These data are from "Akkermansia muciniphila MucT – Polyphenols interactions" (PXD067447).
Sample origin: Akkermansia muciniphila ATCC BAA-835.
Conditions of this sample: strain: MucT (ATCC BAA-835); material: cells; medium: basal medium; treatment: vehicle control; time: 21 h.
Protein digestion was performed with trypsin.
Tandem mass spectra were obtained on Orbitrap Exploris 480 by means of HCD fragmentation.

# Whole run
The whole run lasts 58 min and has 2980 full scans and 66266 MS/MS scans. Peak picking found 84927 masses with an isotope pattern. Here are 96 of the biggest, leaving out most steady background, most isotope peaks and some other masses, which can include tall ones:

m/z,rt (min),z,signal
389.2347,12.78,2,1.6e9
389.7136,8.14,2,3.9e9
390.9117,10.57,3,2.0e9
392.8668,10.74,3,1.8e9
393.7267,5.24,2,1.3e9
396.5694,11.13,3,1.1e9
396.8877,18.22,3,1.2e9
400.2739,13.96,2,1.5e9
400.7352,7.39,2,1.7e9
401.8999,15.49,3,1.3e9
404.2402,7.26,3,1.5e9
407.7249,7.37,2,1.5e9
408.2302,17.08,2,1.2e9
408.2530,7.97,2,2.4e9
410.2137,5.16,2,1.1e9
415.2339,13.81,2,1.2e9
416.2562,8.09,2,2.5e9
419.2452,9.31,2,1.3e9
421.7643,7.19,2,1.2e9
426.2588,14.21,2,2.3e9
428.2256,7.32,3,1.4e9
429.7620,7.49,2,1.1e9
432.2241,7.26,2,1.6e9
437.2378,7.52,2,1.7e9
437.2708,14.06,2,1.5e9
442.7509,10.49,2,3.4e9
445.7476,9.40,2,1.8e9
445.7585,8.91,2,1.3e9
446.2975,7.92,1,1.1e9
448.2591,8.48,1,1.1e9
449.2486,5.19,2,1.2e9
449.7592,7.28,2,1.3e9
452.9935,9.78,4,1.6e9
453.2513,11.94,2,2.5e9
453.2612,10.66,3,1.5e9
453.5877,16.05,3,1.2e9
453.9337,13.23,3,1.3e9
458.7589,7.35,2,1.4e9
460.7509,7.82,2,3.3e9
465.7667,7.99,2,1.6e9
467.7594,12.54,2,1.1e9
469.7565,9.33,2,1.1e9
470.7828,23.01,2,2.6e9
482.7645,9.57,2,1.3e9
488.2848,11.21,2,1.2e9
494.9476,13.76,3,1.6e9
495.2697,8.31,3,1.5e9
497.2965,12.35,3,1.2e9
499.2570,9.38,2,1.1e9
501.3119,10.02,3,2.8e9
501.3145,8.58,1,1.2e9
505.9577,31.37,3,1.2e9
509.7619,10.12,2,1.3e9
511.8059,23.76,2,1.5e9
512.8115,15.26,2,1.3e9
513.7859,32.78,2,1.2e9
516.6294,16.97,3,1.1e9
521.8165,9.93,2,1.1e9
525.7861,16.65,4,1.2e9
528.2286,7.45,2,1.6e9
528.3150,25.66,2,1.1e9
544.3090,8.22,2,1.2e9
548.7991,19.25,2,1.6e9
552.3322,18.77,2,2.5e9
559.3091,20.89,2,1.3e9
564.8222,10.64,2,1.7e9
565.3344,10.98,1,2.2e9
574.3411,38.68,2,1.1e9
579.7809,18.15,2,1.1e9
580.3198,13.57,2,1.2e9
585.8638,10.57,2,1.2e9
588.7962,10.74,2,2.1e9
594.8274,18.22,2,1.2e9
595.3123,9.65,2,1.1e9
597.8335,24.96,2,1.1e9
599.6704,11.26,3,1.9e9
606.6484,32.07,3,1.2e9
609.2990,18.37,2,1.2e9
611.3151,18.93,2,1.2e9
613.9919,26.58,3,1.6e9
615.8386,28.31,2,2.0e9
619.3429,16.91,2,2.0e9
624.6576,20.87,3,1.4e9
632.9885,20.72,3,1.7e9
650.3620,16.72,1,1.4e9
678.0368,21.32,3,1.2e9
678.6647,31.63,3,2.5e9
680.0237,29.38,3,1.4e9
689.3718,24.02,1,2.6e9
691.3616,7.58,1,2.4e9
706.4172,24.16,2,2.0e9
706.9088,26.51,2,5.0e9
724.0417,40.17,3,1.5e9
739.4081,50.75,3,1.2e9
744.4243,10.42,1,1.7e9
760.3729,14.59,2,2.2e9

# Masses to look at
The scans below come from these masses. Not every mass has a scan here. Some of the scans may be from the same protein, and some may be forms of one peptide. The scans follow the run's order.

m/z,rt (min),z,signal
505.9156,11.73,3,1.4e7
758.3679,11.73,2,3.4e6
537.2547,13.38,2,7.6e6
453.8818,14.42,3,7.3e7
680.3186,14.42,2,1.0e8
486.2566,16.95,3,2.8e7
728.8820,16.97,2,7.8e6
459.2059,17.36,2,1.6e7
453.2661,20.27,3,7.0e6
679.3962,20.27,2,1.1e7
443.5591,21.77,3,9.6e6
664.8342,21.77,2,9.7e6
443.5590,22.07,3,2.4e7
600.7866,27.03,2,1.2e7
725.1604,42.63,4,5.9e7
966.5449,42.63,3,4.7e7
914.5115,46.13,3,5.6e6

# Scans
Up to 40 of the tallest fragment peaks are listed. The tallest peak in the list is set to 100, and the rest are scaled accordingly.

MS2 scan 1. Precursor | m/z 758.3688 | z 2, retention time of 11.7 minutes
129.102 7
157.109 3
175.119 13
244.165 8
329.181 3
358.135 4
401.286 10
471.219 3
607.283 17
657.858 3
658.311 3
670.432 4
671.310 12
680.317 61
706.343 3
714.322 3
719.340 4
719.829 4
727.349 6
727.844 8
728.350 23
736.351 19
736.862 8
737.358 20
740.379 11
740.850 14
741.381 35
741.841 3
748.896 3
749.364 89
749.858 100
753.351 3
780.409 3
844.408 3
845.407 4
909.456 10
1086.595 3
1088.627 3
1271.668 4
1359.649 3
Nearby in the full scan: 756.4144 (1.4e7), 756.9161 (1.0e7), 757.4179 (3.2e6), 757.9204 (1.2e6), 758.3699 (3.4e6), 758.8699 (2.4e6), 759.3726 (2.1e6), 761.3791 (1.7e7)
Interpretation: RTSFDEYRTQGR - 0.90
Peak assignments: 749.858 (prec-NH3++) | 749.364 (prec-H2O++) | 680.317 (y_11++) | 607.283 (b_5) | 175.119 (y_1) | 671.310 (b_11++) | 909.456 (y_7) | 780.409 (y_6) | 157.109 (y_1-H2O)

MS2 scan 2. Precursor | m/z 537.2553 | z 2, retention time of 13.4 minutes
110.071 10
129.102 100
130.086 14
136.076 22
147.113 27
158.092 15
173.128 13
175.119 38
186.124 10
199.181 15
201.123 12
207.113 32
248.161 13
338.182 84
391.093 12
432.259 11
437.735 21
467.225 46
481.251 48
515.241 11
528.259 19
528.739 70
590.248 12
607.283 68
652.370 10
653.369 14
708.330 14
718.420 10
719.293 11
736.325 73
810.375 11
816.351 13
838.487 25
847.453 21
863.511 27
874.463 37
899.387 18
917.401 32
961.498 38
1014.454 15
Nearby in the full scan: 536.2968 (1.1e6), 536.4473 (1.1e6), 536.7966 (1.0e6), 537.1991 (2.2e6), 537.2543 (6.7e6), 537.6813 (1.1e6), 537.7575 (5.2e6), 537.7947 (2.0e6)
Compared with scan 1, this peptide measures about 442.23 Da lighter. Shared peaks include scan 1's b_5 and y_1. Moved by the same mass: scan 1's y_6 to 338.182 (y_2 here), y_7 to 467.225 (y_3 here).
Interpretation: RTSFDEYR - 0.99
Peak assignments: 338.182 (y_2) | 736.325 (b_6) | 528.739 (prec-NH3++) | 607.283 (b_5) | 467.225 (y_3) | 175.119 (y_1) | 917.401 (y_7) | 136.076 (Imm-Y) | 899.387 (b_7) | 158.092 (y_1-NH3) | 708.330 (a_6) | 816.351 (y_6) | 719.293 (b_6-NH3)

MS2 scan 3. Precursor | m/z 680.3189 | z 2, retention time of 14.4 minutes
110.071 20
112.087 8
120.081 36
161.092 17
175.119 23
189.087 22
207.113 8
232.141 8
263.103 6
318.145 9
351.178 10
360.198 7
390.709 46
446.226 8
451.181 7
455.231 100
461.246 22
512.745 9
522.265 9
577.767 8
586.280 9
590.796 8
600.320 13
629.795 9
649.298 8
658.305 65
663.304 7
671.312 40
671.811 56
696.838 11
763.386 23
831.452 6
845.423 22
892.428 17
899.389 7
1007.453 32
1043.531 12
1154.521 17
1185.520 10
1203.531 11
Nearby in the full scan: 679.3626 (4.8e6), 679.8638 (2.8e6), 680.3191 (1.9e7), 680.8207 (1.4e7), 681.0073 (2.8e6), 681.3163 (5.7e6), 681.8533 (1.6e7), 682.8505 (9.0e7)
Interpretation: TSFDEYRTQGR - 0.99
Peak assignments: 455.231 (y_7++) | 671.811 (prec-NH3++) | 390.709 (y_6++) | 671.312 (prec-H2O++) | 120.081 (Imm-F) | 1007.453 (y_8-NH3) | 175.119 (y_1) | 763.386 (y_6-NH3) | 461.246 (y_4) | 189.087 (b_2) | 1154.521 (y_9-NH3) | 892.428 (y_7-NH3) | 161.092 (a_2) | 600.320 (y_5-NH3) | 1185.520 (b_10) | 629.795 (y_10++) | 318.145 (b_3-H2O) | 586.280 (y_9++) | 512.745 (y_8++) | 446.226 (y_7-H2O++) | 112.087 (Imm-R-NH3) | 232.141 (y_2) | 577.767 (y_9-NH3++) | 899.389 (b_7) | 451.181 (b_4) | 360.198 (y_3) | 263.103 (internal FD)

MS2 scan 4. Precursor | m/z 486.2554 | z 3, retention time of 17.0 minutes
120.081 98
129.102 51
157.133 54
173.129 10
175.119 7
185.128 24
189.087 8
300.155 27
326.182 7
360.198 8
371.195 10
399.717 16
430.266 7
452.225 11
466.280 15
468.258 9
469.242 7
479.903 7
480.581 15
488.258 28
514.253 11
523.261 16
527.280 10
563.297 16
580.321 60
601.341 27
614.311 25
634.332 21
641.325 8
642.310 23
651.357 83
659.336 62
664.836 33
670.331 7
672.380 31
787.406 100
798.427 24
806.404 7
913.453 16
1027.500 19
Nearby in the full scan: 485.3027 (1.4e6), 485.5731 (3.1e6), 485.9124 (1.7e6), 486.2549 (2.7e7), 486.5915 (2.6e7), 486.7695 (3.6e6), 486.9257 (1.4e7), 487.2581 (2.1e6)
Interpretation: KTSLNDFANYRK - 0.99
Peak assignments: 120.081 (Imm-F) | 651.357 (y_5) | 659.336 (b_6) | 580.321 (y_4) | 129.102 (y_1-H2O) | 664.836 (y_11++) | 300.155 (b_3-NH3) | 614.311 (y_10++) | 798.427 (y_6) | 642.310 (b_6-NH3) | 634.332 (y_5-NH3) | 1027.500 (y_8) | 913.453 (y_7) | 563.297 (y_4-NH3) | 399.717 (y_6++) | 466.280 (y_3) | 480.581 (prec-NH3+++) | 514.253 (y_8++) | 527.280 (b_5-NH3) | 641.325 (b_6-H2O) | 189.087 (internal TS) | 326.182 (y_5++) | 806.404 (b_7) | 430.266 (b_4)
Another precursor seems to contribute: ALDALQNAR/2 at m/z 486.27, with 175.119 (y_1) | 185.128 (b_2) | 360.198 (y_3) | 371.195 (b_4) | 488.258 (y_4) | 601.341 (y_5) | 672.380 (y_6) | 787.406 (y_7)

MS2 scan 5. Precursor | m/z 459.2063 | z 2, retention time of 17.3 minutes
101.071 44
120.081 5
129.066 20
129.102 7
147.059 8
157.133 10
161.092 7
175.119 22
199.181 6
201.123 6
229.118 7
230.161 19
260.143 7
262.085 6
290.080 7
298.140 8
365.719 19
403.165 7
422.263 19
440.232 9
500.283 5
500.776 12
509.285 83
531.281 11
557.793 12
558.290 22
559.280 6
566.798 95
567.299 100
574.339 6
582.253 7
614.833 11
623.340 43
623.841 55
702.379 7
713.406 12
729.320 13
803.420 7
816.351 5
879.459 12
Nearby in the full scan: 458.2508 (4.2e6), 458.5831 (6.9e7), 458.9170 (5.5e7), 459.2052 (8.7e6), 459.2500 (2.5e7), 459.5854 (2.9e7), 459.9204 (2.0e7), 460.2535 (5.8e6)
Interpretation: TSFDEYR - 0.90
Peak assignments: 175.119 (y_1) | 729.320 (y_5) | 582.253 (y_4) | 161.092 (a_2) | 816.351 (y_6) | 120.081 (Imm-F)

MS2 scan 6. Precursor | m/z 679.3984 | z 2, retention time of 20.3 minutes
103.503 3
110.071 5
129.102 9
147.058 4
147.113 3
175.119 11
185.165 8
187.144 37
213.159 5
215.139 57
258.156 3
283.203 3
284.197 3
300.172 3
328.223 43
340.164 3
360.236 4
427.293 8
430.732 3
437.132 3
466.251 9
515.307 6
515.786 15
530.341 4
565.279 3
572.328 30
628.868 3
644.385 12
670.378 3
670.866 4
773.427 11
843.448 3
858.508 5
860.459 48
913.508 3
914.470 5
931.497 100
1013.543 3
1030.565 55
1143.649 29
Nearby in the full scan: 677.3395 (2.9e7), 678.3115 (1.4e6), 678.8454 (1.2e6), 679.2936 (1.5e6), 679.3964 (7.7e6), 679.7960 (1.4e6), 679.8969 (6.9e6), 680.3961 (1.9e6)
Interpretation: TLLVASENGLGKR - 0.99
Peak assignments: 931.497 (y_9) | 215.139 (b_2) | 1030.565 (y_10) | 860.459 (y_8) | 328.223 (b_3) | 187.144 (a_2) | 572.328 (y_11++) | 1143.649 (y_11) | 515.786 (y_10++) | 644.385 (y_6) | 773.427 (y_7) | 175.119 (y_1) | 466.251 (y_9++) | 427.293 (b_4) | 185.165 (internal LV-CO) | 213.159 (internal LV) | 914.470 (y_9-NH3) | 530.341 (y_5) | 360.236 (y_3) | 628.868 (y_12++) | 1013.543 (y_10-NH3) | 430.732 (y_8++) | 284.197 (internal LVA)

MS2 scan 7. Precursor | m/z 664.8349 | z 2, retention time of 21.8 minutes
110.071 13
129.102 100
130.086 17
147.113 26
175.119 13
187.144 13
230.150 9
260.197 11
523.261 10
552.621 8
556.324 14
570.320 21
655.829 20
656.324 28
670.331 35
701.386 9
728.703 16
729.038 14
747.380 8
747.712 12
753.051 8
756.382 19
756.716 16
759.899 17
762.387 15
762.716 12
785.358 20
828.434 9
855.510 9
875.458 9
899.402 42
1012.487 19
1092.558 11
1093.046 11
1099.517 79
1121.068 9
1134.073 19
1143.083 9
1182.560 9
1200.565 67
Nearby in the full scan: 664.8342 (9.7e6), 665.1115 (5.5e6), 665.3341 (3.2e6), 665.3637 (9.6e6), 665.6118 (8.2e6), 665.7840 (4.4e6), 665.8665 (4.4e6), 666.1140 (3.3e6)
Compared with scan 4, this peptide measures about 128.09 Da lighter. Moved by the same mass: that scan's y_5 to 523.261 (y_4 here), y_6 to 670.331 (y_5 here), y_7 to 785.358 (y_6 here), y_8 to 899.402 (y_7 here).
Interpretation: KTSLNDFANYR - 0.99
Peak assignments: 1099.517 (y_9) | 1200.565 (y_10) | 899.402 (y_7) | 670.331 (y_5) | 656.324 (prec-NH3++) | 785.358 (y_6) | 655.829 (prec-H2O++) | 1012.487 (y_8) | 175.119 (y_1) | 523.261 (y_4) | 230.150 (b_2) | 1182.560 (y_10-H2O)

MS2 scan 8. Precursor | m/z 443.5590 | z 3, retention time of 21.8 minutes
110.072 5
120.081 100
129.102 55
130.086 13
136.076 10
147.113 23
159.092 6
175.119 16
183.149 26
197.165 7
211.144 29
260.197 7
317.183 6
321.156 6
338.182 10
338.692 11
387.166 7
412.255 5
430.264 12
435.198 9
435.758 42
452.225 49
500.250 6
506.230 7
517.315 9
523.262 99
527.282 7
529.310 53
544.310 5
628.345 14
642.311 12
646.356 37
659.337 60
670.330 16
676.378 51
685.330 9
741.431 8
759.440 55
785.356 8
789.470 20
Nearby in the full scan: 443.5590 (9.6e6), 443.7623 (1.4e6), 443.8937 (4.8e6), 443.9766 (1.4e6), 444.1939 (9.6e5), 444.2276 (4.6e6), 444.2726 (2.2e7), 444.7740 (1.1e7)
The same neutral mass as scan 7, at another charge and at about the same time. The peaks in common include scan 7's y_1, y_4, y_5 and y_6.
Interpretation: KTSLNDFANYR - 0.99
Peak assignments: 120.081 (Imm-F) | 523.262 (y_4) | 659.337 (b_6) | 452.225 (y_3) | 175.119 (y_1) | 670.330 (y_5) | 430.264 (b_4) | 642.311 (b_6-NH3) | 136.076 (Imm-Y) | 338.182 (y_2) | 435.198 (y_3-NH3) | 785.356 (y_6) | 527.282 (b_5-NH3) | 506.230 (y_4-NH3) | 317.183 (b_3) | 321.156 (y_2-NH3) | 159.092 (b_3++) | 544.310 (b_5) | 412.255 (b_4-H2O)
Another precursor seems to contribute: KLEAWLK/2 at m/z 444.27, with 147.113 (y_1) | 260.197 (y_2) | 517.315 (y_4) | 628.345 (b_5) | 646.356 (y_5) | 741.431 (b_6) | 759.440 (y_6)

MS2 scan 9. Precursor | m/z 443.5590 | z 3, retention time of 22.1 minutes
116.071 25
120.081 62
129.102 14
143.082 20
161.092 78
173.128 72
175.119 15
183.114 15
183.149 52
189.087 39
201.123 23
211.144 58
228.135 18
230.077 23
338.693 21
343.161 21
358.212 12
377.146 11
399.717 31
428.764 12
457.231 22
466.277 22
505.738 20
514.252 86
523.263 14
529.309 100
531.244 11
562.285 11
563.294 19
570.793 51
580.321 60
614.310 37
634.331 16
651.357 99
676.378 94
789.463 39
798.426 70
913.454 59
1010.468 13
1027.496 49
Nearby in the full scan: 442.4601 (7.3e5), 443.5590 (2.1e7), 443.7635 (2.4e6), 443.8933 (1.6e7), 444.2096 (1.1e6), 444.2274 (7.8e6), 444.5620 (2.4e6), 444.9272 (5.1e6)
Against scan 4, this peptide measures about 128.09 Da lighter. The peaks in common include scan 4's y_4, y_5, y_6, y_6++, y_7, y_8, y_8++ and y_10++. Moved by the same mass: that scan's b_6 to 531.244 (b_5 here).
Interpretation: TSLNDFANYRK - 0.99
Peak assignments: 651.357 (y_5) | 514.252 (y_8++) | 161.092 (a_2) | 173.128 (internal SL-CO) | 798.426 (y_6) | 120.081 (Imm-F) | 580.321 (y_4) | 913.454 (y_7) | 570.793 (y_9++) | 1027.496 (y_8) | 189.087 (b_2) | 614.310 (y_10++) | 399.717 (y_6++) | 230.077 (internal ND) | 201.123 (internal SL) | 457.231 (y_7++) | 466.277 (y_3) | 343.161 (internal LND) | 505.738 (y_8-NH3++) | 563.294 (y_4-NH3) | 228.135 (internal LN) | 634.331 (y_5-NH3) | 183.114 (internal SL-H2O) | 129.102 (y_1-H2O) | 1010.468 (y_8-NH3) | 377.146 (internal NDF) | 562.285 (y_9-NH3++) | 531.244 (b_5)

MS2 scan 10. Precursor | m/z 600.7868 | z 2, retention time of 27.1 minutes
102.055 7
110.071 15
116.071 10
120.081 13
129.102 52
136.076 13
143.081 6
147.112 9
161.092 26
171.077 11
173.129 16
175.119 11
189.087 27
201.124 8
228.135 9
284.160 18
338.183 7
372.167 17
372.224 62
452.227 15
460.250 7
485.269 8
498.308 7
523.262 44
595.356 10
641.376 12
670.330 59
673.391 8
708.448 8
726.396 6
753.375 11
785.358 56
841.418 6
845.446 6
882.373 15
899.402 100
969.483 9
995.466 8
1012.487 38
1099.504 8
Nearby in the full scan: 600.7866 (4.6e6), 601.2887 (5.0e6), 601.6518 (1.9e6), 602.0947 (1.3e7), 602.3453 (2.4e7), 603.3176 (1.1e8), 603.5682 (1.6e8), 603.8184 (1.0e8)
Against scan 8, the neutral mass is about 128.10 Da lighter. Recurring here: scan 8's y_1, y_2, y_3, y_4, y_5 and y_6. Shifted by that mass: that scan's b_3 to 189.087 (b_2 here).
Interpretation: TSLNDFANYR - 0.99
Peak assignments: 899.402 (y_7) | 670.330 (y_5) | 785.358 (y_6) | 523.262 (y_4) | 1012.487 (y_8) | 189.087 (b_2) | 161.092 (a_2) | 284.160 (b_3-H2O) | 173.129 (internal SL-CO) | 452.227 (y_3) | 882.373 (y_7-NH3) | 120.081 (Imm-F) | 136.076 (Imm-Y) | 175.119 (y_1) | 171.077 (b_2-H2O) | 228.135 (internal LN) | 201.124 (internal SL) | 995.466 (y_8-NH3) | 338.183 (y_2)

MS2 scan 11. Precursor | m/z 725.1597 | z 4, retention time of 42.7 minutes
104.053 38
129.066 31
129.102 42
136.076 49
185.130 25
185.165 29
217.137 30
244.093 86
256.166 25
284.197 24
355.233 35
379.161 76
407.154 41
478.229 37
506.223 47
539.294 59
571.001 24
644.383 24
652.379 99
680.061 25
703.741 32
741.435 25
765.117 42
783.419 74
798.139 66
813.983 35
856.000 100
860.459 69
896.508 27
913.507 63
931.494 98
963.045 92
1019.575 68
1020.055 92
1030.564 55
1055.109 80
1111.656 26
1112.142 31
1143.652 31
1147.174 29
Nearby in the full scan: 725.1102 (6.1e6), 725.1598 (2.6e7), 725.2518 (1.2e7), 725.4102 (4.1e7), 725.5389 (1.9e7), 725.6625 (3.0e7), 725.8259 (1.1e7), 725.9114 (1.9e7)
Relative to scan 6, the neutral mass is about 1539.83 Da heavier. Shared peaks include scan 6's y_6, y_9, y_10 and y_11.
Interpretation: AGDYVVALAIVDPQKTLLVASENGLGKR - 0.99
Peak assignments: 856.000 (y_16++) | 931.494 (y_9) | 963.045 (y_18++) | 244.093 (b_3) | 1055.109 (y_20++) | 379.161 (a_4) | 860.459 (b_9) | 1019.575 (b_20++) | 798.139 (y_23+++) | 913.507 (y_17++) | 1030.564 (y_10) | 136.076 (Imm-Y) | 506.223 (b_5) | 765.117 (y_22+++) | 407.154 (b_4) | 478.229 (a_5) | 355.233 (internal VALA) | 703.741 (y_20+++) | 1143.652 (y_11) | 129.066 (b_2) | 1147.174 (y_22++) | 1111.656 (y_21++) | 185.130 (internal AL) | 256.166 (internal ALA) | 680.061 (y_19+++) | 741.435 (y_21+++) | 644.383 (y_6) | 571.001 (y_16+++) | 284.197 (internal VAL)

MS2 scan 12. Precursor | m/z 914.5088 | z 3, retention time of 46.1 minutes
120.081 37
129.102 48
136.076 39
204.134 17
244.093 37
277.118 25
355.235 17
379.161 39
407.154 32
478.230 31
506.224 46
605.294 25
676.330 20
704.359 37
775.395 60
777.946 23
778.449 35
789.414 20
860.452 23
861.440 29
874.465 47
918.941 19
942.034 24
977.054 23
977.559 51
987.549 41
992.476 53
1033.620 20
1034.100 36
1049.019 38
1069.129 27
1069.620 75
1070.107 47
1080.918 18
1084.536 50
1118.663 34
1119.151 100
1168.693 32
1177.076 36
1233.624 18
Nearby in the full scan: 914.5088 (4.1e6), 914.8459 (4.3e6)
Compared with scan 11, this peptide measures about 156.11 Da lighter. Recurring here: scan 11's b_3, b_4, b_5 and b_9. Shifted by that mass, divided by the ion's charge: that scan's y_9 to 775.395 (y_8 here), y_10 to 874.465 (y_9 here), y_11 to 987.549 (y_10 here), y_16++ to 777.946 (y_15++ here), y_20++ to 977.054 (y_19++ here).
Interpretation: AGDYVVALAIVDPQKTLLVASENGLGK - 0.99
Peak assignments: 775.395 (y_8) | 977.559 (y_19++ iso1) | 129.102 (y_1-H2O) | 874.465 (y_9) | 506.224 (b_5) | 987.549 (y_10) | 379.161 (a_4) | 136.076 (Imm-Y) | 704.359 (y_7) | 244.093 (b_3) | 778.449 (y_15++ iso1) | 407.154 (b_4) | 478.230 (a_5) | 605.294 (b_6) | 777.946 (y_15++) | 977.054 (y_19++) | 860.452 (b_9) | 789.414 (b_8) | 676.330 (b_7) | 355.235 (internal VALA) | 204.134 (y_2)

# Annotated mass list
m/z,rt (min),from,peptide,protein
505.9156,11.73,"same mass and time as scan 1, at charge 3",RTSFDEYRTQGR,DNA topoisomerase (ATP-hydrolyzing) (B2URM6)
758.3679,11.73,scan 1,RTSFDEYRTQGR,DNA topoisomerase (ATP-hydrolyzing) (B2URM6)
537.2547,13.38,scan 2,RTSFDEYR,DNA topoisomerase (ATP-hydrolyzing) (B2URM6)
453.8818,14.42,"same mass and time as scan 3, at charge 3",TSFDEYRTQGR,DNA topoisomerase (ATP-hydrolyzing) (B2URM6)
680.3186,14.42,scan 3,TSFDEYRTQGR,DNA topoisomerase (ATP-hydrolyzing) (B2URM6)
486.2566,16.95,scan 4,KTSLNDFANYRK,DNA topoisomerase (ATP-hydrolyzing) (B2URM6)
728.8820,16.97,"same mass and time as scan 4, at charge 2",KTSLNDFANYRK,DNA topoisomerase (ATP-hydrolyzing) (B2URM6)
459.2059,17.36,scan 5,TSFDEYR,DNA topoisomerase (ATP-hydrolyzing) (B2URM6)
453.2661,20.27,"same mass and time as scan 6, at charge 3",TLLVASENGLGKR,DNA topoisomerase (ATP-hydrolyzing) (B2URM6)
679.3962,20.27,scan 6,TLLVASENGLGKR,DNA topoisomerase (ATP-hydrolyzing) (B2URM6)
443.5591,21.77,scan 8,KTSLNDFANYR,DNA topoisomerase (ATP-hydrolyzing) (B2URM6)
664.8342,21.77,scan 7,KTSLNDFANYR,DNA topoisomerase (ATP-hydrolyzing) (B2URM6)
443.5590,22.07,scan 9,TSLNDFANYRK,DNA topoisomerase (ATP-hydrolyzing) (B2URM6)
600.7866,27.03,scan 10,TSLNDFANYR,DNA topoisomerase (ATP-hydrolyzing) (B2URM6)
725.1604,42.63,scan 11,AGDYVVALAIVDPQKTLLVASENGLGKR,DNA topoisomerase (ATP-hydrolyzing) (B2URM6)
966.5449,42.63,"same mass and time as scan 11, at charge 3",AGDYVVALAIVDPQKTLLVASENGLGKR,DNA topoisomerase (ATP-hydrolyzing) (B2URM6)
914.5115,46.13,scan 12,AGDYVVALAIVDPQKTLLVASENGLGK,DNA topoisomerase (ATP-hydrolyzing) (B2URM6)

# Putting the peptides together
- Scans 1, 2, 3, 4, 5, 6, 7, 8, 9, 10, 11 and 12: 11 peptides of DNA topoisomerase (ATP-hydrolyzing) (Amuc_1286, B2URM6). These scans cover residues 660-671 and 731-769 of its 873 residues.